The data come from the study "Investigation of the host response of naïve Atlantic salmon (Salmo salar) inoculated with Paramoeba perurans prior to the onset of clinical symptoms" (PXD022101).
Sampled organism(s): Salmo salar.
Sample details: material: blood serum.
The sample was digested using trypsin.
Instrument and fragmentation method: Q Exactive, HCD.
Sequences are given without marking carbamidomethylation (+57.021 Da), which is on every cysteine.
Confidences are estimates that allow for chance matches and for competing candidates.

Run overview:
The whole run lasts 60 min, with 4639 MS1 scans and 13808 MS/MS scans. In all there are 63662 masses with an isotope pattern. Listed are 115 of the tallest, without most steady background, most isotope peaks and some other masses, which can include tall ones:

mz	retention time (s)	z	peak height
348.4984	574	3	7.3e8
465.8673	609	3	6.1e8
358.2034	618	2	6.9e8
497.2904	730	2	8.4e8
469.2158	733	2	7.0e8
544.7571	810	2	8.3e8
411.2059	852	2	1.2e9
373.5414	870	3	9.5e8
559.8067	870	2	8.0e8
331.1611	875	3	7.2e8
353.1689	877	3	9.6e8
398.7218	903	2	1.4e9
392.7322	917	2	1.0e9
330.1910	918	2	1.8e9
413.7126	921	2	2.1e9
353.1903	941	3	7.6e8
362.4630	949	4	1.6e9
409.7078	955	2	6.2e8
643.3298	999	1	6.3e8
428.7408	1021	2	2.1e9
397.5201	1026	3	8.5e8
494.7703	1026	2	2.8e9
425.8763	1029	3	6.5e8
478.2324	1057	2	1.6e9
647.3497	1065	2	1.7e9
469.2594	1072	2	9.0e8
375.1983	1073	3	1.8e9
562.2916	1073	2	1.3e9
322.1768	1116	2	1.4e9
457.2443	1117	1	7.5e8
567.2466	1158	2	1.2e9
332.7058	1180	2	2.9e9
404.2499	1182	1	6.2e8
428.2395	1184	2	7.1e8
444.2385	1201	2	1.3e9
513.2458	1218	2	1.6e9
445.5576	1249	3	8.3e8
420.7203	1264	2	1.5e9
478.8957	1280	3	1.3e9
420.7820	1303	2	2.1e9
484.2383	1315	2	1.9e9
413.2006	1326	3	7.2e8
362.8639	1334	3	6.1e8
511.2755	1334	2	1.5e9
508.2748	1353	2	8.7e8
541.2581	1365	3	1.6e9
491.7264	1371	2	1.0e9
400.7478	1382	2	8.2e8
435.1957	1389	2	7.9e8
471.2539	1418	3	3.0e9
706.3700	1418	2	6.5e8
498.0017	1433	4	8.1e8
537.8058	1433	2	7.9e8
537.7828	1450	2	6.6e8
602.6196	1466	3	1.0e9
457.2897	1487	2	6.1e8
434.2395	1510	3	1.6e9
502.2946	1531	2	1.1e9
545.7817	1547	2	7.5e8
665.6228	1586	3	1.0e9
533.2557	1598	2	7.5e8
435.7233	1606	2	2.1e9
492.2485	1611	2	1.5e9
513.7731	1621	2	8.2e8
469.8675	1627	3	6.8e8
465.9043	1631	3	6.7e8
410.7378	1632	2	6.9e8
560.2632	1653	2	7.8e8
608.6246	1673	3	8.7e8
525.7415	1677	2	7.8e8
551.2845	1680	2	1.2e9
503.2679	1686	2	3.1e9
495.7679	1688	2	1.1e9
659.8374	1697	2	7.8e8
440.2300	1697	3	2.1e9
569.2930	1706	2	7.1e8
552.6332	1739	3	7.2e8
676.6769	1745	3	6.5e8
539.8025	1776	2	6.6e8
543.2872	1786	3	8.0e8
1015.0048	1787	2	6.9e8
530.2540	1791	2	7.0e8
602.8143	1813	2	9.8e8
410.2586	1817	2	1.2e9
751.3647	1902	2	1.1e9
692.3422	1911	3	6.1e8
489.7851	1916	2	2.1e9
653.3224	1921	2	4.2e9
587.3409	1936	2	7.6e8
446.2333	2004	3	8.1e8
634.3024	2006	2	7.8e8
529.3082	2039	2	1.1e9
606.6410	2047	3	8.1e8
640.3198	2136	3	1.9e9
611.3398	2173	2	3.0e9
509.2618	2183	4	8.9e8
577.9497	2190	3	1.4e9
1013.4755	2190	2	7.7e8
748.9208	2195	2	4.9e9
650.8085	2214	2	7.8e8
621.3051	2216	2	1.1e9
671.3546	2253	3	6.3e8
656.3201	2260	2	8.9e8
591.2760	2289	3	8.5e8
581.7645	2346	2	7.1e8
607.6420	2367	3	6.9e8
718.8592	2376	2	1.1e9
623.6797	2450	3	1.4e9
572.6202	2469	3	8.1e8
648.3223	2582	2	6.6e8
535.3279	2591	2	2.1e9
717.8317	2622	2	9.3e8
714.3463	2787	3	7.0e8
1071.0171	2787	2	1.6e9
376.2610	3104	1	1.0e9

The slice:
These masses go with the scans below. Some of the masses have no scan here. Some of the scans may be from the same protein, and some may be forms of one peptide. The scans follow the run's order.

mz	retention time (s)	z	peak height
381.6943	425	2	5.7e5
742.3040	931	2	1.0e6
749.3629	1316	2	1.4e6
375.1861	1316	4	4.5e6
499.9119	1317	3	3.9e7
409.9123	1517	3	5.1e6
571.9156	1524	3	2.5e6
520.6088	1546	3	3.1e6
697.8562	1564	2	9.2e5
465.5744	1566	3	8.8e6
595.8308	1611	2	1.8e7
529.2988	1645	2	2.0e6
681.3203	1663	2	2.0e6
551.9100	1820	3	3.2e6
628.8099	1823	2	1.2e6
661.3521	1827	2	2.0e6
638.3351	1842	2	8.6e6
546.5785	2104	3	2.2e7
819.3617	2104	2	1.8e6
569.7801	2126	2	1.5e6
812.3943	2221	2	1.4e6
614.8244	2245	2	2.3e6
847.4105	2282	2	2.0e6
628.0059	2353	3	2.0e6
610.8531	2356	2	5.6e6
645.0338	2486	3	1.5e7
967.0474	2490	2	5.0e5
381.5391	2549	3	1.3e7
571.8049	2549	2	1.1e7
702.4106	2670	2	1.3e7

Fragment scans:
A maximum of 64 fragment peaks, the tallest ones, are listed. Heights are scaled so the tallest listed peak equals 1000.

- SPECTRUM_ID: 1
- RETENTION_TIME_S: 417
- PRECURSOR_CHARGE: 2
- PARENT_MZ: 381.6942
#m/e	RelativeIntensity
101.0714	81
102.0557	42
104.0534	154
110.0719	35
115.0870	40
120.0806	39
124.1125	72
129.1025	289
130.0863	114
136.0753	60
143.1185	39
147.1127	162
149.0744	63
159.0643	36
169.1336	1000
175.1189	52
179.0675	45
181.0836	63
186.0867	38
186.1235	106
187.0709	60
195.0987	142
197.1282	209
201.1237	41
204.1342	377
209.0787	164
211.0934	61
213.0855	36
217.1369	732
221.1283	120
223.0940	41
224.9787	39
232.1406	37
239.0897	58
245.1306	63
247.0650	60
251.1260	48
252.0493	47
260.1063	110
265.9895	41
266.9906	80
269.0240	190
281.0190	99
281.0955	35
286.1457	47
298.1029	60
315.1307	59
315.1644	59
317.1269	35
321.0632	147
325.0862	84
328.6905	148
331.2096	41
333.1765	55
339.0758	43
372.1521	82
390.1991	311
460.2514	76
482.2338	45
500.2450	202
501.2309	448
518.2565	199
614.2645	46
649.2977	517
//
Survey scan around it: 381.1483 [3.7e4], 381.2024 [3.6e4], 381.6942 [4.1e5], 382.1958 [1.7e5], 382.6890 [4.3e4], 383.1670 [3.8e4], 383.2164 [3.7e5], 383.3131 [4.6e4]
Assignments: a2 (217.1369); y6 (649.2977); y5-17 (501.2309); y2 (204.1342); y4 (390.1991); y1-18 (129.1025); y5-18 (500.2450); y5 (518.2565); y1 (147.1127); immonium M (104.0534); y1-17 (130.0863); MQ internal (260.1063); y2-18 (186.1235); QGEG internal (372.1521); immonium Q (101.0714); b2 (245.1306); GE internal (187.0709); y3-18 (315.1644); QGE internal (315.1307); y3 (333.1765); immonium E (102.0557); QG internal (186.0867); MQG internal (317.1269)
Matches:
* IMQGEGK: 0.99
From: Alpha-2-macroglobulin isoform X1 (LOC106612540, A0ABM3FAX4)

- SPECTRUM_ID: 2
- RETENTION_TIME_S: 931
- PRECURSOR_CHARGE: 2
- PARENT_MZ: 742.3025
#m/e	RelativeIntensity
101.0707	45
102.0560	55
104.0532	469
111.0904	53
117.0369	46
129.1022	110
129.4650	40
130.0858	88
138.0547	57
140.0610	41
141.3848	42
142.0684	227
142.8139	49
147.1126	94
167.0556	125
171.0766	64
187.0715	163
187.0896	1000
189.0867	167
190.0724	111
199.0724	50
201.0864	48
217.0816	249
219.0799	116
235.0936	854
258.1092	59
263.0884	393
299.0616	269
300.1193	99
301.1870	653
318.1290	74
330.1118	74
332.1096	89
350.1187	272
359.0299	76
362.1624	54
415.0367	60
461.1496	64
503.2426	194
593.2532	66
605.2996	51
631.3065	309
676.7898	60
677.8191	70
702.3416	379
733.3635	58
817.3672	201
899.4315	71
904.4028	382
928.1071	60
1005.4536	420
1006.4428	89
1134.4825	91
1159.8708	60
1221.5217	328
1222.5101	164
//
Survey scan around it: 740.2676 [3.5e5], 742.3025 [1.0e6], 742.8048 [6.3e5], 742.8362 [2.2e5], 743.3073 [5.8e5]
Assignments: a2 (235.0936); y3 (301.1870); immonium M (104.0532); y11 (1005.4536); b2 (263.0884); y10 (904.4028); y8 (702.3416); y13 (1221.5217); y7 (631.3065); b3 (350.1187); SE internal (217.0816); y9 (817.3672); y5 (503.2426); TS internal (189.0867); DA internal (187.0715); MS internal (219.0799); y1-18 (129.1022); SET-18 internal (300.1193); y1 (147.1126); y12 (1134.4825); b3-18 (332.1096); y1-17 (130.0858); SET internal (318.1290); b4-18 (461.1496); TS-18 internal (171.0766); y14^2+ (676.7898); immonium E (102.0560); SE-18 internal (199.0724)
Matches:
* MMSETSDAGASDGPK: 0.99
From: a variant or close relative of Alpha-2-macroglobulin isoform X1 (LOC106612540, A0ABM3FAX4)

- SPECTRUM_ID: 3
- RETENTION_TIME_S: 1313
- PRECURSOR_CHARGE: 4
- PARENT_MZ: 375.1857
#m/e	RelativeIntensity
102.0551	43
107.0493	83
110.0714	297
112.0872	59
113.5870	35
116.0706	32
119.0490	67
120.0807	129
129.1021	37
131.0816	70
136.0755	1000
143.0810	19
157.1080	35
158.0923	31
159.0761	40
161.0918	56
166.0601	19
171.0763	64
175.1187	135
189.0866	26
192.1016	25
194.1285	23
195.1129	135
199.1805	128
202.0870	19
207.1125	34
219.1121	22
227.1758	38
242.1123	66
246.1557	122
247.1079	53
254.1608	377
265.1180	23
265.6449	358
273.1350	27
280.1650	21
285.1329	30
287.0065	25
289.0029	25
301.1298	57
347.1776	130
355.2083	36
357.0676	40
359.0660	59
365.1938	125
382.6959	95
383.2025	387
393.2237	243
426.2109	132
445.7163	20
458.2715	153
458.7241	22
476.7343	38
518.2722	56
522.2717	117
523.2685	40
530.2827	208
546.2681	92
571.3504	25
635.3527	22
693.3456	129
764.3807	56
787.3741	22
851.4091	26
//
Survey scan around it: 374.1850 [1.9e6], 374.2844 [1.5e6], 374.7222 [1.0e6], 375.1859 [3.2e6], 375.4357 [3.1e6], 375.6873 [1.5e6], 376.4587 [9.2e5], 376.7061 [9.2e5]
Assignments: immonium Y (136.0755); b3 (383.2025); b2 (254.1608); y4^2+ (265.6449); immonium H (110.0714); y3 (393.2237); y4 (530.2827); y1 (175.1187); y7^2+ (426.2109); y5^2+ (347.1776); y5 (693.3456); immonium F (120.0807); b3-18 (365.1938); y2 (246.1557); y6^2+ (382.6959); b4 (546.2681); SA-28 internal (131.0816); TS-18 internal (171.0763); immonium R-17 (112.0872); YH internal (301.1298); y6 (764.3807); TS-28 internal (161.0918); a4 (518.2722); YT-18 internal (247.1079); immonium E (102.0551); SA internal (159.0761); y8^2+ (476.7343); a3 (355.2083); y1-18 (157.1080); y1-17 (158.0923); HF internal (285.1329); YH-28 internal (273.1350); TS internal (189.0866); y7 (851.4091); YT internal (265.1180); b7-18 (787.3741); FA internal (219.1121)
Matches:
* RPEYTSAYHFAR: 0.99
From: a variant or close relative of Alpha-2-macroglobulin isoform X1 (LOC106612540, A0ABM3FAX4)

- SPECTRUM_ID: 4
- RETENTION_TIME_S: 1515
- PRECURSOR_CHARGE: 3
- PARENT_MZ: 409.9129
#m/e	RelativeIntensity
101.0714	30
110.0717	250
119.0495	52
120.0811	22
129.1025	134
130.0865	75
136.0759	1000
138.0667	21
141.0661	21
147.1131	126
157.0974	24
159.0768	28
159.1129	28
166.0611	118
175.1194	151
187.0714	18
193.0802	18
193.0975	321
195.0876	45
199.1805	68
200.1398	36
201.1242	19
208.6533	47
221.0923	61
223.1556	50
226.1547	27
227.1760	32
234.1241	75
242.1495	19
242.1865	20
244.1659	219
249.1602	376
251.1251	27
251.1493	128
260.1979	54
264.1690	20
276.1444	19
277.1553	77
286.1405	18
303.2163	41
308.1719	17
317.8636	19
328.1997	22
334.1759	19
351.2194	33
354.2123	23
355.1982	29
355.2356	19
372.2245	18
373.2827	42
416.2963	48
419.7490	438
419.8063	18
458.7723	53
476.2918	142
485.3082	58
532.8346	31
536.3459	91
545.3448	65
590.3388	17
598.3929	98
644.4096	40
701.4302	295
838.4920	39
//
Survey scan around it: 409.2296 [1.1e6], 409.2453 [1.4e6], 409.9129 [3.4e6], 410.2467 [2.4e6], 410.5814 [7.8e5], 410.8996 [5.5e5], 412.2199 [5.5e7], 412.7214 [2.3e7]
Assignments: immonium Y (136.0759); y7^2+ (419.7490); a2 (249.1602); y6 (701.4302); immonium H (110.0717); y1 (175.1194); y8^2+ (476.2918); GV-28 internal (129.1025); IH internal (251.1493); b2 (277.1553); II-28 internal (199.1805); y4 (545.3448); IH-28 internal (223.1556); y3 (416.2963); y3^2+ (208.6533); HG internal (195.0876); y2 (303.2163); y5 (644.4096); y7 (838.4920); y3-17^2+ (200.1398); y6^2+ (351.2194); II internal (227.1760); y9^2+ (532.8346); GV internal (157.0974); LK internal (242.1865); y4-18^2+ (264.1690); y8^3+ (317.8636); GVE internal (286.1405); IHG internal (308.1719)
Matches:
* YIIHGVELKR: 0.99
From: Alpha-2-macroglobulin isoform X1 (LOC106612540, A0ABM3FAX4)
Probably co-isolated: GYLLQPK [z=2] - y1 (147.1131); b2 (221.0923); y2 (244.1659); b3 (334.1759); y3 (372.2245); y4 (485.3082); y5 (598.3929)

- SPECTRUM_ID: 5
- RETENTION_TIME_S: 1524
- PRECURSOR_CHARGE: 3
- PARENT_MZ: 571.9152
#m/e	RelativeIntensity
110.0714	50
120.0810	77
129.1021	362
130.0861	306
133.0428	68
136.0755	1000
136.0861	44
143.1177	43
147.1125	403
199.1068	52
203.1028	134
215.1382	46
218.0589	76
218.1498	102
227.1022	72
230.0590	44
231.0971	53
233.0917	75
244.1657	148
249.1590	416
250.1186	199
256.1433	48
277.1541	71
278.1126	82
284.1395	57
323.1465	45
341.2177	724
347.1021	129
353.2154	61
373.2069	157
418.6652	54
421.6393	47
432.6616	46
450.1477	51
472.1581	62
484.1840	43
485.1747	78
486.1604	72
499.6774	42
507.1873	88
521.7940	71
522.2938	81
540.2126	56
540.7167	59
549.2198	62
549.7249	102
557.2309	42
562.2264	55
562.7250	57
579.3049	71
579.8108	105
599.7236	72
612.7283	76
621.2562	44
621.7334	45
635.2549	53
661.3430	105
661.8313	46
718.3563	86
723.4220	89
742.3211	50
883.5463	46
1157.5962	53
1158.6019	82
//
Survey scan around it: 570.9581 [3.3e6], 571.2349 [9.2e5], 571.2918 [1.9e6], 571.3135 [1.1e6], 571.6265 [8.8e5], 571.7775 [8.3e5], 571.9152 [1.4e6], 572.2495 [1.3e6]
Assignments: y1 (147.1125); y1-18 (129.1021); y1-17 (130.0861); y3 (373.2069); a2 (203.1028); immonium C(cam) (133.0428); b2 (231.0971); y13^2+ (742.3211); y11^2+ (621.2562)
Matches:
* TEELCGNEVATVPEK with a calcium ion in place of two protons (+37.947 Da); the site is not settled: 0.40
* something unlisted: 0.60
From: a variant or close relative of Alpha-2-macroglobulin isoform X1 (LOC106612540, A0ABM3FAX4), if the peptide is right

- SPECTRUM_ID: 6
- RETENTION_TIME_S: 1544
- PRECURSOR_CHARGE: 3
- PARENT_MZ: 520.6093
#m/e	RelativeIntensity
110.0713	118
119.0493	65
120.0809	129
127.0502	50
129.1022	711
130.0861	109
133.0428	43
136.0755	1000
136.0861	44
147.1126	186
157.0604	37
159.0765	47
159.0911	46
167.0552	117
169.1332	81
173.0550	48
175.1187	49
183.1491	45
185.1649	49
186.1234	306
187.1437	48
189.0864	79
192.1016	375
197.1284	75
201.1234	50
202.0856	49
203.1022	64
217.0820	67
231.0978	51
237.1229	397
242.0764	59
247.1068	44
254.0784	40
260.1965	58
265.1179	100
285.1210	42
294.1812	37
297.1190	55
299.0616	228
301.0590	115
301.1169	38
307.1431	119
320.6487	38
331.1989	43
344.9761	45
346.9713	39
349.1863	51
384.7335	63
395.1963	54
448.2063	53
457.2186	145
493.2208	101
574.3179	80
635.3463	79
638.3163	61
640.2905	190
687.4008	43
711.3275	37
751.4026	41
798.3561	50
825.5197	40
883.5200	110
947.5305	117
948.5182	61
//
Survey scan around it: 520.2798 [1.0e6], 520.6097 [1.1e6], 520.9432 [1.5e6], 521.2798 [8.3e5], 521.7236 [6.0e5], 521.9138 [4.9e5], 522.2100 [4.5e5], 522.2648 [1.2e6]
Assignments: immonium Y (136.0755); y1-18 (129.1022); a2 (237.1229); y1 (147.1126); y9 (947.5305); y9-64 (883.5200); y1-17 (130.0861); b2 (265.1179); y6-64 (574.3179); y6 (638.3163); y3 (395.1963); YGK internal (349.1863); b2-18 (247.1068); y7-64 (687.4008); y3-64 (331.1989); y7 (751.4026)
Matches:
* YTYGKPVLGSVTM(ox)K: 0.90
From: a variant or close relative of Alpha-2-macroglobulin isoform X1 (LOC106612540, A0ABM3FAX4)

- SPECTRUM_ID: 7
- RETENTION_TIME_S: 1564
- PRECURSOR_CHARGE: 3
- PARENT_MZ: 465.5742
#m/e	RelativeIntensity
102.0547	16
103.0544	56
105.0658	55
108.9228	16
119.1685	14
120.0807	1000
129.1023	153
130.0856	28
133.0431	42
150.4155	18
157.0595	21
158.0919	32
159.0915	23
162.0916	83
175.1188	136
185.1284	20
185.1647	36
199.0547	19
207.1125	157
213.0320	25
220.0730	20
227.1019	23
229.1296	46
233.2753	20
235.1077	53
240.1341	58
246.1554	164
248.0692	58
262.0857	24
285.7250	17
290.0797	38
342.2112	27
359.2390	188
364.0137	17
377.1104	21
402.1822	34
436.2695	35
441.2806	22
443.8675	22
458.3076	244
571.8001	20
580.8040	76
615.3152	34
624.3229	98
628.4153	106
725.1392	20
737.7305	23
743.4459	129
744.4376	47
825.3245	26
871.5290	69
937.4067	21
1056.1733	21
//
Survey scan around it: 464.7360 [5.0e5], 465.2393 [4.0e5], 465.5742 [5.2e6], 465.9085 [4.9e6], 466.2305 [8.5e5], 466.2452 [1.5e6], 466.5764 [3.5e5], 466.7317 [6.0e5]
Assignments: immonium F (120.0807); y4 (458.3076); y3 (359.2390); y2 (246.1554); a2 (207.1125); y1 (175.1188); y7 (743.4459); y6 (628.4153); y11^2+ (624.3229); y10^2+ (580.8040); y8 (871.5290); SC internal (248.0692); b2 (235.1077); y2-17 (229.1296); immonium C(cam) (133.0431); CE internal (290.0797); y8^2+ (436.2695); y11-18^2+ (615.3152); y1-17 (158.0919); y3-17 (342.2112); CE-28 internal (262.0857); y4-17 (441.2806); SCE internal (377.1104); b8 (937.4067); SC-28 internal (220.0730); y10-18^2+ (571.8001); LA internal (185.1284); immonium E (102.0547)
Matches:
* FSCEKDGIVLAR: 0.99
From: Alpha-2-macroglobulin isoform X1 (LOC106612540, A0ABM3FAX4)

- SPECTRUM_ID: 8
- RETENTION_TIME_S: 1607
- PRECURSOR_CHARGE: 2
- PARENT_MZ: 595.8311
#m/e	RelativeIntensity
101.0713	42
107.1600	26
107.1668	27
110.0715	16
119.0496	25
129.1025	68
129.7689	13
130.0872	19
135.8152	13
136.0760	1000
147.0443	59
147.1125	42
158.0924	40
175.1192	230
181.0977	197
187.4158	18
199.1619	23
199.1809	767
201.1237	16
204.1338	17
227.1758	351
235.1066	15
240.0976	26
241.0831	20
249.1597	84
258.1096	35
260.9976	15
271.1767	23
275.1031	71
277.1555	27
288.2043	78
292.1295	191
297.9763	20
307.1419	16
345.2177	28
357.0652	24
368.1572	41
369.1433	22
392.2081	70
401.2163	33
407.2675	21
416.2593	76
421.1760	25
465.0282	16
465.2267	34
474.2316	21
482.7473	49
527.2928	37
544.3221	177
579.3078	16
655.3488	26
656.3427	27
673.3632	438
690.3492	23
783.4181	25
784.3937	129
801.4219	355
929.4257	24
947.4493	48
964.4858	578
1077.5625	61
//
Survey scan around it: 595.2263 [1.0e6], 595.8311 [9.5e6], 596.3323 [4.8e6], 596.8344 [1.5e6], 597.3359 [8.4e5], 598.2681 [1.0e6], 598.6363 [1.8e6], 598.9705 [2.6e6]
Assignments: immonium Y (136.0760); a2 (199.1809); y7 (964.4858); y5 (673.3632); y6 (801.4219); b2 (227.1758); y1 (175.1192); YQ internal (292.1295); y4 (544.3221); y6-17 (784.3937); LY-28 internal (249.1597); y2 (288.2043); y3 (416.2593); y6-18^2+ (392.2081); y8 (1077.5625); y7^2+ (482.7473); immonium Q (101.0713); y1-17 (158.0924); y4-17 (527.2928); QE internal (258.1096); y6^2+ (401.2163); y5-17 (656.3427); LY internal (277.1555); QE-18 internal (240.0976); y5-18 (655.3488); y6-18 (783.4181); y2-17 (271.1767); y7-17^2+ (474.2316)
Matches:
* LLYQEQQLR: 0.99
From: a variant or close relative of Alpha-2-macroglobulin isoform X1 (LOC106612540, A0ABM3FAX4)

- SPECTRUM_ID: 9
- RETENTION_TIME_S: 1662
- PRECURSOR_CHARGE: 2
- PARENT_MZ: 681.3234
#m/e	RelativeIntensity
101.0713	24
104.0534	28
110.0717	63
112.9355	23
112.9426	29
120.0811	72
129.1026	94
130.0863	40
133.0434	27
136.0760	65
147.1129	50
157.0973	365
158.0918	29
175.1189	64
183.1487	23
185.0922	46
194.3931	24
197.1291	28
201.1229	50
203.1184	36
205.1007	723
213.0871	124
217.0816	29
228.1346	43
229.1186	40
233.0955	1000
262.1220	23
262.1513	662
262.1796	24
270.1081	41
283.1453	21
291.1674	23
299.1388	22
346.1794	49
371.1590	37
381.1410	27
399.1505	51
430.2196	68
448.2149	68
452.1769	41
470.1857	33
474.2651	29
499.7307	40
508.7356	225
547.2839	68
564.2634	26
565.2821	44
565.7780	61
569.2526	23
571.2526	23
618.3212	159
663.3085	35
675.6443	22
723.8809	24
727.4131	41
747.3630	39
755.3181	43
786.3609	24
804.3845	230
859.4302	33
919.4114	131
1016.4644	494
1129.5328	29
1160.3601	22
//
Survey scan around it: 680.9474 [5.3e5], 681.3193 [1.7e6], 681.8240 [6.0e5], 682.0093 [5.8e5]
Assignments: b2 (233.0955); a2 (205.1007); y2 (262.1513); y10 (1016.4644); y8 (804.3845); y10^2+ (508.7356); y6 (618.3212); y9 (919.4114); PD internal (213.0871); y4 (448.2149); y5 (547.2839); y1 (175.1189); PDGE internal (399.1505); b3 (346.1794); PD-28 internal (185.0922); y11^2+ (565.2821); PDG internal (270.1081); y10-18^2+ (499.7307); y7 (747.3630); PDGEA internal (470.1857); y1-17 (158.0918); immonium M (104.0534); PDGEAV internal (569.2526)
Matches:
* TMLPDGEAVADSR: 0.99
From: a variant or close relative of Alpha-2-macroglobulin isoform X1 (LOC106612540, A0ABM3FAX4)

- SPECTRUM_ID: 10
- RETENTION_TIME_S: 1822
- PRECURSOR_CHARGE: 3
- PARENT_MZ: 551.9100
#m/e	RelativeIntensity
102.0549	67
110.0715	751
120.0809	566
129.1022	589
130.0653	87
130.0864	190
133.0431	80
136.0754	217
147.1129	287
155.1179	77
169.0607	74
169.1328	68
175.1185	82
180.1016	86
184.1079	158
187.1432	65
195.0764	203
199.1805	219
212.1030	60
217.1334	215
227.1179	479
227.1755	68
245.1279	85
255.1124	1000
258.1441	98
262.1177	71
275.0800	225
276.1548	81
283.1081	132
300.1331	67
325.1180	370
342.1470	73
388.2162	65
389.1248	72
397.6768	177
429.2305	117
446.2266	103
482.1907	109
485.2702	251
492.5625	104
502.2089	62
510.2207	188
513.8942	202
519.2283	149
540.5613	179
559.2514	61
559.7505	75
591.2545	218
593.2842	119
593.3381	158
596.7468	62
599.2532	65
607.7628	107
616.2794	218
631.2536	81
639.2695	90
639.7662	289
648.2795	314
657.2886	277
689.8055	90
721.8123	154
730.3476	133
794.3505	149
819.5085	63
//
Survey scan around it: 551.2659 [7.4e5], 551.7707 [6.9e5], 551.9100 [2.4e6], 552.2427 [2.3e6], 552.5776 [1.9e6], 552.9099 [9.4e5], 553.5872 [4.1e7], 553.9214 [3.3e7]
Assignments: immonium H (110.0715); y1-18 (129.1022); immonium F (120.0809); y10^2+ (648.2795); y10-17^2+ (639.7662); y1 (147.1129); y5 (657.2886); NC internal (275.0800); y9^2+ (591.2545); y10-64^2+ (616.2794); PF-28 internal (217.1334); b2-17 (195.0764); y12^3+ (513.8942); y1-17 (130.0864); y4 (510.2207); y6^2+ (397.6768); a2 (184.1079); y11^2+ (721.8123); y6 (794.3505); y6-64 (730.3476); b10-17^2+ (607.7628); y4-64 (446.2266); y2-18 (258.1441); PF internal (245.1279); y2 (276.1548); immonium C(cam) (133.0431); b3-17 (342.1470); NCN internal (389.1248); FN internal (262.1177); immonium E (102.0549); NCNL internal (502.2089); b2 (212.1030)
Matches:
* NPFNCNLHFSM(ox)EK: 0.99
From: a variant or close relative of Alpha-2-macroglobulin isoform X1 (LOC106612540, A0ABM3FAX4)

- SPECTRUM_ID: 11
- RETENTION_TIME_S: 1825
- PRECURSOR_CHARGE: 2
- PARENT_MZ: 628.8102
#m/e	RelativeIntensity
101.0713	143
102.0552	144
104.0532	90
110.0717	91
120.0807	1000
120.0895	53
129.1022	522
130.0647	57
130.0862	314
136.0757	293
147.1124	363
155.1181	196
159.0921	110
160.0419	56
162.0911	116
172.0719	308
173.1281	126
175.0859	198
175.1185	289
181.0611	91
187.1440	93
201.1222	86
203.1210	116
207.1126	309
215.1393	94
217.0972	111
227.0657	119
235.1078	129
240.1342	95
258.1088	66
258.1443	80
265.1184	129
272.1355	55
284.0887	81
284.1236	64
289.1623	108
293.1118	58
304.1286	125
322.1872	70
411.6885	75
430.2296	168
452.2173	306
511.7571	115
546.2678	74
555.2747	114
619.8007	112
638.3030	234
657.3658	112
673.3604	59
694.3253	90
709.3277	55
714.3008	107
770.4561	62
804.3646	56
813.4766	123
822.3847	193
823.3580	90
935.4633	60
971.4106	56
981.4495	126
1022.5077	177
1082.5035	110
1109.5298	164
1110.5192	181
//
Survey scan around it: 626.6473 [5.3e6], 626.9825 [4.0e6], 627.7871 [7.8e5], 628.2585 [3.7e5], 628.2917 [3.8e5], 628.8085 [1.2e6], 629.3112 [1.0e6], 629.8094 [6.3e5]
Assignments: immonium F (120.0807); y1-18 (129.1022); y1 (147.1124); y1-17 (130.0862); a2 (207.1126); y7 (822.3847); b10 (1110.5192); y9 (1022.5077); y4 (430.2296); y10 (1109.5298); immonium E (102.0552); immonium Q (101.0713); b2 (235.1078); SL-28 internal (173.1281); b9 (981.4495); b3-18 (304.1286); y9^2+ (511.7571); y10^2+ (555.2747); precursor-18^2+ (619.8007); b2-18 (217.0972); a10 (1082.5035); b6 (714.3008); y6 (694.3253); SL internal (201.1222); y2-18 (258.1443); y10-18^2+ (546.2678); PGE internal (284.1236); y8 (935.4633)
Matches:
* FSSLQELPGEK with a sodium ion in place of a proton (+21.982 Da); the site is not settled: 0.90
From: Alpha-2-macroglobulin isoform X1 (LOC106612540, A0ABM3FAX4)

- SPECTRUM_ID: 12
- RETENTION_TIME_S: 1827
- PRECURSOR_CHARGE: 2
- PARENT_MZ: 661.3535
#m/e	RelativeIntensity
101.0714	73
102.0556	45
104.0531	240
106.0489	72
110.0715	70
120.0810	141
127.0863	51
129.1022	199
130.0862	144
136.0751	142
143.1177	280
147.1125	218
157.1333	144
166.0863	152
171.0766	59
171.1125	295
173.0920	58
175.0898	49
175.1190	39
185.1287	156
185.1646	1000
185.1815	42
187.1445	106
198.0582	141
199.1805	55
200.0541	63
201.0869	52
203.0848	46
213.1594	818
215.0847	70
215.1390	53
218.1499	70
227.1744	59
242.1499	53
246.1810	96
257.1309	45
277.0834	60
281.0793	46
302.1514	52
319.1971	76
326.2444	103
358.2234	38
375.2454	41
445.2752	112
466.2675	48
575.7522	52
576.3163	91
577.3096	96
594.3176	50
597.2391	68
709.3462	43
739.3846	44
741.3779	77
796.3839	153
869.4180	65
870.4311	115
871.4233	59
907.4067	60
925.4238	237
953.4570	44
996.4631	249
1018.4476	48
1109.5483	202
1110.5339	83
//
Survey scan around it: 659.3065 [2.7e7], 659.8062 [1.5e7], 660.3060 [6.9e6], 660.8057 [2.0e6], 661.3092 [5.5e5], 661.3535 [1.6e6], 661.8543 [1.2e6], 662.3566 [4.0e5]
Assignments: a2 (185.1646); b2 (213.1594); y9 (996.4631); y8 (925.4238); y1 (147.1125); y10 (1109.5483); y1-18 (129.1022); LA internal (185.1287); y7 (796.3839); LA-28 internal (157.1333); y1-17 (130.0862); immonium F (120.0810); b3 (326.2444); y5-18 (576.3163); y3 (319.1971); immonium Q (101.0714); y2 (218.1499); y8-18 (907.4067); IL internal (227.1744); TA internal (173.0920); IL-28 internal (199.1805); AE internal (201.0869); y5 (594.3176); y4 (466.2675); immonium E (102.0556); y6 (709.3462)
Matches:
* VILAESDQFTAK: 0.99
From: a variant or close relative of Alpha-2-macroglobulin isoform X1 (LOC106612540, A0ABM3FAX4)

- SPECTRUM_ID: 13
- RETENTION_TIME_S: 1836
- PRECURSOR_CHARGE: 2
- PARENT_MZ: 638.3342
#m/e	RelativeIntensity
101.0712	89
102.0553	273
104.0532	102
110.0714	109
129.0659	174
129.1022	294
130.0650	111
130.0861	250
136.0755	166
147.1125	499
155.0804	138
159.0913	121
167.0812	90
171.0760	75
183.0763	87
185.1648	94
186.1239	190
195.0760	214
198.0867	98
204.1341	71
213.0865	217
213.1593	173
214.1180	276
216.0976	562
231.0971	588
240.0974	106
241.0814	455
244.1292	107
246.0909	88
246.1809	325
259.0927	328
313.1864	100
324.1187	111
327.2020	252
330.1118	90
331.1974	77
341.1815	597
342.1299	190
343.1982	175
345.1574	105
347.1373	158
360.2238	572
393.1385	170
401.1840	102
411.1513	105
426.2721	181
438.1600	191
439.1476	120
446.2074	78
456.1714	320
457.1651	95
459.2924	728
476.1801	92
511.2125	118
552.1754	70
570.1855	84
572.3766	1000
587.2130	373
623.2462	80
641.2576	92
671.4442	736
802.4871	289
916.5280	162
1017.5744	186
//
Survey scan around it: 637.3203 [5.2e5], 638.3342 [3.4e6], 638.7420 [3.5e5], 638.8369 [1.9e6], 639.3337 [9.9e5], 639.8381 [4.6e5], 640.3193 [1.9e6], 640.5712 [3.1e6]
Assignments: y5 (572.3766); y6 (671.4442); y4 (459.2924); a2 (231.0971); y3 (360.2238); TN internal (216.0976); y1 (147.1125); b2-18 (241.0814); b5-18 (587.2130); b2 (259.0927); y2 (246.1809); b4-18 (456.1714); y1-18 (129.1022); y7 (802.4871); VN internal (214.1180); a1 (102.0553); IVN internal (327.2020); y1-17 (130.0861); VN-28 internal (186.1239); b3-18 (342.1299); y9 (1017.5744); VIVN internal (426.2721); y3-17 (343.1982); VI internal (213.1593); y8 (916.5280); TNM internal (347.1373); NMV internal (345.1574); immonium M (104.0532); VNV internal (313.1864); TN-18 internal (198.0867); VI-28 internal (185.1648); ETNM internal (476.1801); NM internal (246.0909); TNMV internal (446.2074)
Matches:
* EETNMVIVNVK: 0.99
From: a variant or close relative of Alpha-2-macroglobulin isoform X1 (LOC106612540, A0ABM3FAX4)

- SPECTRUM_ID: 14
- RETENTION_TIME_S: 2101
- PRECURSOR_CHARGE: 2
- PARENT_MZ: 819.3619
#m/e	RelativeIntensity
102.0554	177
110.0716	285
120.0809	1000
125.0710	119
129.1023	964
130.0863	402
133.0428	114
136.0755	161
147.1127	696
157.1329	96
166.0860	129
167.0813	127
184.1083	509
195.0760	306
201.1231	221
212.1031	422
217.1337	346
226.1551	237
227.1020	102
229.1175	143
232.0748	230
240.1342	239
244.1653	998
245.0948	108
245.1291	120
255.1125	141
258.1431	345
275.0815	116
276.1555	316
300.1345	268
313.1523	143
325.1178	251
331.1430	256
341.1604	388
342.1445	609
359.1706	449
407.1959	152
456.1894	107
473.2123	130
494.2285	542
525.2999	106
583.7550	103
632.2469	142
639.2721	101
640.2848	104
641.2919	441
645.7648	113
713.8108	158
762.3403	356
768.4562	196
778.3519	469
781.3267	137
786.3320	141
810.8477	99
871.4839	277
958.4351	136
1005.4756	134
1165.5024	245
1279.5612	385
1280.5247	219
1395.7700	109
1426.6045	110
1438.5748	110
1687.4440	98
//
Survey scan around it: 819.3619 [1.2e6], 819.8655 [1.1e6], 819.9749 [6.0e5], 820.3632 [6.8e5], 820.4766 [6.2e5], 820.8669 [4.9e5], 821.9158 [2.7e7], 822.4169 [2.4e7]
Relative to scan 10, this peptide measures about 16.00 Da lighter. Recurring here: that scan's b2, y1 and y2. Moved by the same mass, divided by the ion's charge: scan 10's y4 to 494.2285, y5 to 641.2919, y6 to 778.3519, y10^2+ to 640.2848, y11^2+ to 713.8108.
Assignments: immonium F (120.0809); y1-18 (129.1023); y1 (147.1127); b3-17 (342.1445); y4 (494.2285); a2 (184.1083); y6 (778.3519); b3 (359.1706); y5 (641.2919); b2 (212.1031); y1-17 (130.0863); b3-18 (341.1604); y10 (1279.5612); y12^2+ (762.3403); PF-28 internal (217.1337); y2-18 (258.1431); y2 (276.1555); b2-17 (195.0760); immonium H (110.0716); y9 (1165.5024); immonium E (102.0554); y11^2+ (713.8108); y3 (407.1959); y8 (1005.4756); b4 (473.2123); PF internal (245.1291); NC internal (275.0815); immonium C(cam) (133.0428); y11 (1426.6045); b4-17 (456.1894); y10^2+ (640.2848); precursor-17^2+ (810.8477)
Matches:
* NPFNCNLHFSMEK: 0.99
From: a variant or close relative of Alpha-2-macroglobulin isoform X1 (LOC106612540, A0ABM3FAX4)

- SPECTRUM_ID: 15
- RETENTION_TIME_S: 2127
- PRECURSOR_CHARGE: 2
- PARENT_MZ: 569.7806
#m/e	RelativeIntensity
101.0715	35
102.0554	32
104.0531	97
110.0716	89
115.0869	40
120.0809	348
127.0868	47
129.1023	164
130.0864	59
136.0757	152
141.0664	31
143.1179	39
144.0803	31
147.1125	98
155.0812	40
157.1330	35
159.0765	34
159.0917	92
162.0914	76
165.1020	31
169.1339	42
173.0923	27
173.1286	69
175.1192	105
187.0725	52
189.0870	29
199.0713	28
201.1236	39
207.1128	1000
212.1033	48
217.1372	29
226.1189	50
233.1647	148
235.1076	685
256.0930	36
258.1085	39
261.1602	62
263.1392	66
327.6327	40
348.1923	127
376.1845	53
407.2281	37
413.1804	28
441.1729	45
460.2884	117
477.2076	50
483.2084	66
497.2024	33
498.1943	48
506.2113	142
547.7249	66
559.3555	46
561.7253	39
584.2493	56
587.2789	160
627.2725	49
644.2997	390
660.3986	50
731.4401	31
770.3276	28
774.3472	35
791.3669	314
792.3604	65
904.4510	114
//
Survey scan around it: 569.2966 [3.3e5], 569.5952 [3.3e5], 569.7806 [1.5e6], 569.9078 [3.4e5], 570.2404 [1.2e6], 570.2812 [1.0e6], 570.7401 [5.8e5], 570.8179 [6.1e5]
Assignments: a2 (207.1128); b2 (235.1076); y6 (644.2997); immonium F (120.0809); y7 (791.3669); y1-18 (129.1023); y5 (587.2789); FL-28 internal (233.1647); b3 (348.1923); y8 (904.4510); y1 (147.1125); FL internal (261.1602); y1-17 (130.0864); y3 (376.1845); y6-17 (627.2725); PN internal (212.1033); GP-28 internal (127.0868); PNND internal (441.1729); GP internal (155.0812); y7-17 (774.3472)
Matches:
* SFLFGPNNDK: 0.99
From: a variant or close relative of Alpha-2-macroglobulin isoform X1 (LOC106612540, A0ABM3FAX4)

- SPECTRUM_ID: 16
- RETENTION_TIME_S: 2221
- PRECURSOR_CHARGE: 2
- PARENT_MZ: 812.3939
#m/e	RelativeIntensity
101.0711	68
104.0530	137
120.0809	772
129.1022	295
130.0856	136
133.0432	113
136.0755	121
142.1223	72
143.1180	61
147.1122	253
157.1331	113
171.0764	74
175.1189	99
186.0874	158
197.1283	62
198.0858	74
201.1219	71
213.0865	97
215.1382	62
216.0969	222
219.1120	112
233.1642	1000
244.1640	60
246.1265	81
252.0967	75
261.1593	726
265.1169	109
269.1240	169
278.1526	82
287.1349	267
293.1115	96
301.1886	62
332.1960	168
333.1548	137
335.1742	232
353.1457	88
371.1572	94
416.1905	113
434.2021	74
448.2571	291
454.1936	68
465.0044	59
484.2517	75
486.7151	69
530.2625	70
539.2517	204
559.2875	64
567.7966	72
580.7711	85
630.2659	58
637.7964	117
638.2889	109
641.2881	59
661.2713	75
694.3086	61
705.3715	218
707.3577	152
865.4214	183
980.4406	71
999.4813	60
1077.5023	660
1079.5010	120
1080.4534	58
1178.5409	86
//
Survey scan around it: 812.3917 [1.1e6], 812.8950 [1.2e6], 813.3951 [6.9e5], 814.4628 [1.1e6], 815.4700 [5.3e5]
Assignments: a2 (233.1642); immonium F (120.0809); b2 (261.1593); y10 (1077.5023); y1-18 (129.1022); y4 (448.2571); ANT internal (287.1349); y1 (147.1122); y3 (335.1742); NT internal (216.0969); y10^2+ (539.2517); y8 (865.4214); ANT-18 internal (269.1240); b3 (332.1960); AN internal (186.0874); y6 (707.3577); FAN internal (333.1548); immonium M (104.0530); y1-17 (130.0856); y12-18^2+ (637.7964); immonium C(cam) (133.0432); FA internal (219.1120); y12-17^2+ (638.2889); PD internal (213.0865); PDSA internal (371.1572); y11 (1178.5409); y11-18^2+ (580.7711); y2 (278.1526); NT-18 internal (198.0858); FANT internal (434.2021); y9 (980.4406); b5-17 (530.2625)
Matches:
* IFANTPDSACVLGMK: 0.99
From: ATP-dependent 6-phosphofructokinase (pfkmb, A0A1S3LCK1)

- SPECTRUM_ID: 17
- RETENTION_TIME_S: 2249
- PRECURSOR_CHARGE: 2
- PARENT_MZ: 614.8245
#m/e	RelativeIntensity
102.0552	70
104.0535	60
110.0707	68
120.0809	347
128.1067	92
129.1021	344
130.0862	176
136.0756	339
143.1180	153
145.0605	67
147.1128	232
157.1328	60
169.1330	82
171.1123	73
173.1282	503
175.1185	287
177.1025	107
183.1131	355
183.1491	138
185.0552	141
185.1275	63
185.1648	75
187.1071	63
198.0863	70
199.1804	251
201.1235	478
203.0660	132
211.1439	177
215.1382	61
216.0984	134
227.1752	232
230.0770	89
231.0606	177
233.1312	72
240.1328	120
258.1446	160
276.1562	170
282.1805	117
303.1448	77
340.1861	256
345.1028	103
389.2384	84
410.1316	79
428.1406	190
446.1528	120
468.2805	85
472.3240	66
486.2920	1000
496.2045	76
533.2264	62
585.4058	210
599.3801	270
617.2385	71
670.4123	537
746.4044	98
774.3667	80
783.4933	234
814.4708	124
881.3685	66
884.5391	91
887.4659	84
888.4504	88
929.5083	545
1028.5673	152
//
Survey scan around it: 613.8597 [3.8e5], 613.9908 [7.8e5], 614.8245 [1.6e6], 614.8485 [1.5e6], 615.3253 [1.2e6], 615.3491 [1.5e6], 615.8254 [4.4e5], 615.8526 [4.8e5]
Assignments: y4 (486.2920); y6 (670.4123); y1-18 (129.1021); y5 (599.3801); PLE internal (340.1861); y7 (783.4933); y1 (147.1128); b4-18 (428.1406); b2 (231.0606); y1-17 (130.0862); y2 (276.1562); y2-18 (258.1446); a2 (203.0660); b4 (446.1528); ALP internal (282.1805); b3 (345.1028); y8 (884.5391); y4-18 (468.2805); y3 (389.2384); immonium E (102.0552)
Matches:
* DDNTLALPLEK: 0.99
From: Olfactomedin-4 (si:ch211-194m7.8, A0A1S3KM81)
Probably co-isolated: VTVDNDIALLR [z=2] - y1 (175.1185); b2 (201.1235); y4 (472.3240); y5 (585.4058); y8 (929.5083); y9 (1028.5673)

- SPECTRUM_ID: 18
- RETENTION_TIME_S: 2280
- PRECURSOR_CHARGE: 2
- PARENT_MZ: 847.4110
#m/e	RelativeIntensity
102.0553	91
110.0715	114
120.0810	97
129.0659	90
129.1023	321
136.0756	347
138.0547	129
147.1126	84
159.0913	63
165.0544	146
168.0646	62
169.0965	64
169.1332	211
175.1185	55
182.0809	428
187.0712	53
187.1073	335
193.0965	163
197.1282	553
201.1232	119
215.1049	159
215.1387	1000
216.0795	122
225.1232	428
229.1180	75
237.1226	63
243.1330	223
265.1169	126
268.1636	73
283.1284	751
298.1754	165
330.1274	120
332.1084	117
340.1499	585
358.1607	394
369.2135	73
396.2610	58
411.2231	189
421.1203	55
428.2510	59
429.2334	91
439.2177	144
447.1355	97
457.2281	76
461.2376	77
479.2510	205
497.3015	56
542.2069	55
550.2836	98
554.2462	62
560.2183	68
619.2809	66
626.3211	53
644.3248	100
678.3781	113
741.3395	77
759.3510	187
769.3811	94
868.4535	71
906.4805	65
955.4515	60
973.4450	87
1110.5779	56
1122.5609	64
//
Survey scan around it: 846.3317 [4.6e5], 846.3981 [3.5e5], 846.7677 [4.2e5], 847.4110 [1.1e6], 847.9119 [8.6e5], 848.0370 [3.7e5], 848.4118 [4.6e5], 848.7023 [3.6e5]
Assignments: a2 (215.1387); y2 (283.1284); b3-18 (340.1499); PV internal (197.1282); y1 (182.0809); b2-18 (225.1232); b3 (358.1607); immonium Y (136.0756); b2 (243.1330); PV-28 internal (169.1332); y4 (479.2510); PVT internal (298.1754); b4-18 (439.2177); y2-18 (265.1169); DVD internal (330.1274); VT internal (201.1232); DSE internal (332.1084); y6 (678.3781); y5 (550.2836); DSED internal (447.1355); a4 (429.2334); a1 (102.0553); y4-18 (461.2376); b4 (457.2281); ID internal (229.1180); APV internal (268.1636); APVT internal (369.2135); y8 (906.4805); AP internal (169.0965); y10 (1122.5609); b5-18 (554.2462); DLKA internal (428.2510); KAPV internal (396.2610)
Matches:
* EIDVDSEDLKAPVTY: 0.99
From: Kininogen-1 (LOC106613935, A0A1S3T6N2)

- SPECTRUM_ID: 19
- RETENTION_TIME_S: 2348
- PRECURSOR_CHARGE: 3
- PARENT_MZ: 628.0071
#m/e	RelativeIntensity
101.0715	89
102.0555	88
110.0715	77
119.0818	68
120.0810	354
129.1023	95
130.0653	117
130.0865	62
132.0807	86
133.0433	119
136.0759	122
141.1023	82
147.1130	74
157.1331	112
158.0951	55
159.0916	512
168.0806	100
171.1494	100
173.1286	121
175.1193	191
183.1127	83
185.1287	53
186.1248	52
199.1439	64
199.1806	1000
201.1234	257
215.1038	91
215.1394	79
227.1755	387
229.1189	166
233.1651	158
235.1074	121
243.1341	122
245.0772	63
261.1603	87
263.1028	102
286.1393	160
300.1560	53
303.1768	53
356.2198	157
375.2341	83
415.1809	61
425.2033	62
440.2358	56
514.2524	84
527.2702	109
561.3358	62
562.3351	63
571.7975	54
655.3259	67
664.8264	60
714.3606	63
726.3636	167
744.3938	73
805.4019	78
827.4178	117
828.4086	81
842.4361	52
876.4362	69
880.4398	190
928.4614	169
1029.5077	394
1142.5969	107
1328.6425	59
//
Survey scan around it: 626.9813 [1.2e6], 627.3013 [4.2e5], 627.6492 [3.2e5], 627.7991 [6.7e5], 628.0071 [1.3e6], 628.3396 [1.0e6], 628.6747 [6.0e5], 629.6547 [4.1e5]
Assignments: a2 (199.1806); y9 (1029.5077); b2 (227.1755); EV-28 internal (201.1234); y1 (175.1193); y8 (928.4614); y6 (726.3636); EV internal (229.1189); VDA internal (286.1393); b3 (356.2198); IE internal (243.1341); y7 (827.4178); AI-28 internal (157.1331); y4 (527.2702); y10 (1142.5969); VV-28 internal (171.1494); VD internal (215.1038); immonium Q (101.0715); immonium E (102.0555); y15^2+ (828.4086); IT internal (215.1394); immonium H (110.0715); y16-17^2+ (876.4362); y5 (655.3259); VV internal (199.1439); y13^2+ (714.3606); y12^2+ (664.8264); y12 (1328.6425); y3 (440.2358); y1-17 (158.0951); y10^2+ (571.7975); AI internal (185.1287); DAI internal (300.1560); y2 (303.1768)
Matches:
* IIEVVDAITTTAQSHQR: 0.99
From: ATP-dependent 6-phosphofructokinase (pfkmb, A0A1S3LCK1)

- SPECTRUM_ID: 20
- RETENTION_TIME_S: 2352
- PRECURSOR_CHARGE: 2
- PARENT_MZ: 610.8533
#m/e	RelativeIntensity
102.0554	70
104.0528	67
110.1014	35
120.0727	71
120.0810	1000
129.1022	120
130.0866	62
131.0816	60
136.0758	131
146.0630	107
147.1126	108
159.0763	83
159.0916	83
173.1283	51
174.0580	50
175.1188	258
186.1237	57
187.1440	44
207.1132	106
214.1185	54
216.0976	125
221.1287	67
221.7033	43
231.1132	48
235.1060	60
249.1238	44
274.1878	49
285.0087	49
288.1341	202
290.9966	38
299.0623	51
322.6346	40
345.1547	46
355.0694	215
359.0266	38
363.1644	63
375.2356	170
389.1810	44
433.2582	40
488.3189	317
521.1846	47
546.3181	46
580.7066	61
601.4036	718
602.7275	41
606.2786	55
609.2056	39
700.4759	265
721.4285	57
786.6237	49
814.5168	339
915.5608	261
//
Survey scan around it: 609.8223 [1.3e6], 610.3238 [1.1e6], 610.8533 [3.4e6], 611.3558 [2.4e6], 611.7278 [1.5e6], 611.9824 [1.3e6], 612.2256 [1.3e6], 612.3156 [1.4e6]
Assignments: immonium F (120.0810); y5 (601.4036); y7 (814.5168); y4 (488.3189); y6 (700.4759); y8 (915.5608); y1 (175.1188); b3-18 (288.1341); y3 (375.2356); TN internal (216.0976); SF-28 internal (207.1132); b2 (159.0763); FT-28 internal (221.1287); FTN internal (363.1644); SF internal (235.1060); a2 (131.0816); NV-28 internal (186.1237); NV internal (214.1185); y2 (274.1878); FT-18 internal (231.1132); FTN-18 internal (345.1547); FT internal (249.1238); b4-18 (389.1810)
Matches:
* ASFTNVIITVR: 0.99
From: Alpha-2-macroglobulin isoform X1 (LOC106612540, A0ABM3FAX4)

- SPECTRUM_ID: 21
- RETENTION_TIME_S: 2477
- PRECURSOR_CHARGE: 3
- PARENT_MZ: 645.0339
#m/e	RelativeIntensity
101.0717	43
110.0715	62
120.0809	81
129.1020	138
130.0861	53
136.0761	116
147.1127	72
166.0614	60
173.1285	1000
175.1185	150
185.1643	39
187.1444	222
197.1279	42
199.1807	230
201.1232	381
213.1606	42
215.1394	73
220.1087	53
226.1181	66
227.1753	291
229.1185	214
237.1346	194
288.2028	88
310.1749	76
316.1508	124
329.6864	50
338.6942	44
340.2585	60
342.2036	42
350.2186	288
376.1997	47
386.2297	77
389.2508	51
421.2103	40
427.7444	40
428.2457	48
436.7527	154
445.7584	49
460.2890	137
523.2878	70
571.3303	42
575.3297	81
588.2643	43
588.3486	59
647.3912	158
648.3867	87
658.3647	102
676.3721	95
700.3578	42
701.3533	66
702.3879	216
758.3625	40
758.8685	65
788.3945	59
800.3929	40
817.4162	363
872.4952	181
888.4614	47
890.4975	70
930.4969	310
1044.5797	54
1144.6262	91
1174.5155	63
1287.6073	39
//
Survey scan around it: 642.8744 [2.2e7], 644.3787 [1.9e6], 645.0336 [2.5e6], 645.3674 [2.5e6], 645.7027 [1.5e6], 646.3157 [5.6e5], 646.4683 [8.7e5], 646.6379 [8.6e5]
Assignments: y7 (817.4162); y8 (930.4969); b3 (350.2186); y6 (702.3879); b2 (237.1346); b8-18 (872.4952); b8-18^2+ (436.7527); y1 (175.1185); y4 (460.2890); b6-18 (658.3647); b6 (676.3721); y10 (1144.6262); y2 (288.2028); a6 (648.3867); b5 (575.3297); b7-18^2+ (386.2297); b8 (890.4975); immonium H (110.0715); y5 (588.3486); y3 (389.2508); b6-18^2+ (329.6864); b8^2+ (445.7584); b6^2+ (338.6942); immonium Q (101.0717); ILD internal (342.2036); y7-17 (800.3929)
Matches:
* VHLPQTITILDNQATLR: 0.99
From: a variant or close relative of Alpha-2-macroglobulin isoform X1 (LOC106612540, A0ABM3FAX4)

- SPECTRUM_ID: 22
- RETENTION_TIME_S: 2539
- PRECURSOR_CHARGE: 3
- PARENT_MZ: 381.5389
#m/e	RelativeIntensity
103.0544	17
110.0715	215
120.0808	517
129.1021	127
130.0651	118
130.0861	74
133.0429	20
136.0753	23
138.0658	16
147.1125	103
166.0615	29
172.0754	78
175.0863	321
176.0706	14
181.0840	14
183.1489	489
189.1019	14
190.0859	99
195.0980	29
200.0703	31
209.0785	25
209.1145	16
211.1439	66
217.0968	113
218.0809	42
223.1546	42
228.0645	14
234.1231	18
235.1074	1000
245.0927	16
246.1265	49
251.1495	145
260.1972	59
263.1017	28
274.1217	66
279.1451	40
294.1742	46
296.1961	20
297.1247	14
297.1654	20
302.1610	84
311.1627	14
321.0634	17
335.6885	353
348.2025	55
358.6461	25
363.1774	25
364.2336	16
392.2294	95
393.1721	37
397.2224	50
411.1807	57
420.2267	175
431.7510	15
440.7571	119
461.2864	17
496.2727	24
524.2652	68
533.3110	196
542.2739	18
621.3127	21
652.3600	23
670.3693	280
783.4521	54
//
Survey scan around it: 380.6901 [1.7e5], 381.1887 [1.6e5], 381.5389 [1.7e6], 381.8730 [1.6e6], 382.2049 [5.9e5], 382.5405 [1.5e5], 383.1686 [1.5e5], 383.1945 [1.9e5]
Assignments: a2 (235.1074); immonium F (120.0808); PI-28 internal (183.1489); y5^2+ (335.6885); y5 (670.3693); immonium H (110.0715); y4 (533.3110); y3 (420.2267); IH internal (251.1495); y1-18 (129.1021); y7^2+ (440.7571); y1 (147.1125); y6^2+ (392.2294); y1-17 (130.0861); IHLC internal (524.2652); LC internal (274.1217); PI internal (211.1439); y2 (260.1972); HLC internal (411.1807); PIH internal (348.2025); y6 (783.4521); LC-28 internal (246.1265); y7^3+ (294.1742); IH-28 internal (223.1546); b2 (263.1017); PIHLC internal (621.3127); immonium C(cam) (133.0429); PIHL internal (461.2864); b2-18 (245.0927); IHL internal (364.2336)
Matches:
* DFPIHLCLK: 0.99
From: a variant or close relative of Alpha-2-macroglobulin isoform X1 (LOC106612540, A0ABM3FAX4)

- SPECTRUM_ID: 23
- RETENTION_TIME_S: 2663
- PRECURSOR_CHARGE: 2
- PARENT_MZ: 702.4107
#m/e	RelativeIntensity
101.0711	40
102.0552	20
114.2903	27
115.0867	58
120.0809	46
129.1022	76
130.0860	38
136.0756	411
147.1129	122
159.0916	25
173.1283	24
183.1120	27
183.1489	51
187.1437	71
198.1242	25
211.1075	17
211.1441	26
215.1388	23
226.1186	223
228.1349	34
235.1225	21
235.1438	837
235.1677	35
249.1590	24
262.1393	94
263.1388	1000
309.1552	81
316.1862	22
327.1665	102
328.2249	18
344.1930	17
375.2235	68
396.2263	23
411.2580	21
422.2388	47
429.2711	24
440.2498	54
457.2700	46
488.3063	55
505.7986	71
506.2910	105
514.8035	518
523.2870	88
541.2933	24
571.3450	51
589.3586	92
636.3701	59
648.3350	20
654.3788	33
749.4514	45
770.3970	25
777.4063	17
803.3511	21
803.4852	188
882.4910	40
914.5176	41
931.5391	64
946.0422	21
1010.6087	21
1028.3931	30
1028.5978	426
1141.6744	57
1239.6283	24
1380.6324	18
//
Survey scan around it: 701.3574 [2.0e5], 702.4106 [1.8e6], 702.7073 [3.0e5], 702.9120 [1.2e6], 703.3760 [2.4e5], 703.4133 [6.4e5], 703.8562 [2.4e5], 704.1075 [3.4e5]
Assignments: b2 (263.1388); a2 (235.1438); y9^2+ (514.8035); y9 (1028.5978); immonium Y (136.0756); PQ internal (226.1186); y7 (803.4852); y1 (147.1129); y9-17^2+ (506.2910); PQT internal (327.1665); y2 (262.1393); y5 (589.3586); PQT-18 internal (309.1552); y1-18 (129.1022); y9-18^2+ (505.7986); TI-28 internal (187.1437); y3 (375.2235); y8 (931.5391); y10 (1141.6744); y4 (488.3063); LPQT internal (440.2498); y10^2+ (571.3450); LP-28 internal (183.1489); y8-18^2+ (457.2700); y8-17 (914.5176); immonium Q (101.0711); y1-17 (130.0860); PQTITI internal (654.3788); LP internal (211.1441); PQ-28 internal (198.1242); TITI internal (429.2711); TI internal (215.1388); TIT internal (316.1862); ITI internal (328.2249)
Matches:
* VYLPQTITILDK: 0.99
From: Alpha-2-macroglobulin isoform X1 (LOC106612540, A0ABM3FAX4)

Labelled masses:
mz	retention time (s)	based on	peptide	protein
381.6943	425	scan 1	IMQGEGK	Alpha-2-macroglobulin isoform X1 (A0ABM3FAX4)
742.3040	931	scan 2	MMSETSDAGASDGPK	a variant or close relative of Alpha-2-macroglobulin isoform X1 (A0ABM3FAX4)
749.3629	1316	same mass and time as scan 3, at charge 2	RPEYTSAYHFAR	a variant or close relative of Alpha-2-macroglobulin isoform X1 (A0ABM3FAX4)
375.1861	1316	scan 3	RPEYTSAYHFAR	a variant or close relative of Alpha-2-macroglobulin isoform X1 (A0ABM3FAX4)
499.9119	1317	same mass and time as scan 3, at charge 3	RPEYTSAYHFAR	a variant or close relative of Alpha-2-macroglobulin isoform X1 (A0ABM3FAX4)
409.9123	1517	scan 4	YIIHGVELKR	Alpha-2-macroglobulin isoform X1 (A0ABM3FAX4)
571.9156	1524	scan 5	TEELCGNEVATVPEK plus a calcium ion in place of two protons (+37.947 Da), site not determined (only a guess)	a variant or close relative of Alpha-2-macroglobulin isoform X1 (A0ABM3FAX4), if the peptide is right
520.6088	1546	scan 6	YTYGKPVLGSVTM(ox)K	a variant or close relative of Alpha-2-macroglobulin isoform X1 (A0ABM3FAX4)
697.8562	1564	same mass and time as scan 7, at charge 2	FSCEKDGIVLAR	Alpha-2-macroglobulin isoform X1 (A0ABM3FAX4)
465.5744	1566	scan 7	FSCEKDGIVLAR	Alpha-2-macroglobulin isoform X1 (A0ABM3FAX4)
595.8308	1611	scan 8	LLYQEQQLR	a variant or close relative of Alpha-2-macroglobulin isoform X1 (A0ABM3FAX4)
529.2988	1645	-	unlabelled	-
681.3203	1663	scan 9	TMLPDGEAVADSR	a variant or close relative of Alpha-2-macroglobulin isoform X1 (A0ABM3FAX4)
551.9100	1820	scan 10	NPFNCNLHFSM(ox)EK	a variant or close relative of Alpha-2-macroglobulin isoform X1 (A0ABM3FAX4)
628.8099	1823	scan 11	FSSLQELPGEK and a sodium ion in place of a proton (+21.982 Da), position not fixed by the fragments	Alpha-2-macroglobulin isoform X1 (A0ABM3FAX4)
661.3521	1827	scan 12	VILAESDQFTAK	a variant or close relative of Alpha-2-macroglobulin isoform X1 (A0ABM3FAX4)
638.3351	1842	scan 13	EETNMVIVNVK	a variant or close relative of Alpha-2-macroglobulin isoform X1 (A0ABM3FAX4)
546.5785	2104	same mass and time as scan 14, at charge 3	NPFNCNLHFSMEK	a variant or close relative of Alpha-2-macroglobulin isoform X1 (A0ABM3FAX4)
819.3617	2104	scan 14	NPFNCNLHFSMEK	a variant or close relative of Alpha-2-macroglobulin isoform X1 (A0ABM3FAX4)
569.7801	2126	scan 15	SFLFGPNNDK	a variant or close relative of Alpha-2-macroglobulin isoform X1 (A0ABM3FAX4)
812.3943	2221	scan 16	IFANTPDSACVLGMK	pfkmb
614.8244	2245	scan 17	DDNTLALPLEK	si:ch211-194m7.8
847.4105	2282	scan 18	EIDVDSEDLKAPVTY	Kininogen-1 (A0A1S3T6N2)
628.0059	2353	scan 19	IIEVVDAITTTAQSHQR	pfkmb
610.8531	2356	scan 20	ASFTNVIITVR	Alpha-2-macroglobulin isoform X1 (A0ABM3FAX4)
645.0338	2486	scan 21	VHLPQTITILDNQATLR	a variant or close relative of Alpha-2-macroglobulin isoform X1 (A0ABM3FAX4)
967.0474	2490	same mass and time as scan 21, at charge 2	VHLPQTITILDNQATLR	a variant or close relative of Alpha-2-macroglobulin isoform X1 (A0ABM3FAX4)
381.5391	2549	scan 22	DFPIHLCLK	a variant or close relative of Alpha-2-macroglobulin isoform X1 (A0ABM3FAX4)
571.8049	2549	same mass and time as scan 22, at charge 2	DFPIHLCLK	a variant or close relative of Alpha-2-macroglobulin isoform X1 (A0ABM3FAX4)
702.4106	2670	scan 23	VYLPQTITILDK	Alpha-2-macroglobulin isoform X1 (A0ABM3FAX4)

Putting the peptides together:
- Scans 1, 2, 3, 4, 6, 7, 8, 9, 10, 11, 12, 13, 14, 15, 20, 21, 22 and 23: 17 peptides of Alpha-2-macroglobulin isoform X1 (LOC106612540, A0ABM3FAX4) or of its close relatives. Scan 5 may belong here too.
- Scans 16 and 19: 2 peptides of ATP-dependent 6-phosphofructokinase (pfkmb, A0A1S3LCK1). These scans cover residues 183-199 and 697-711 of its 780 residues.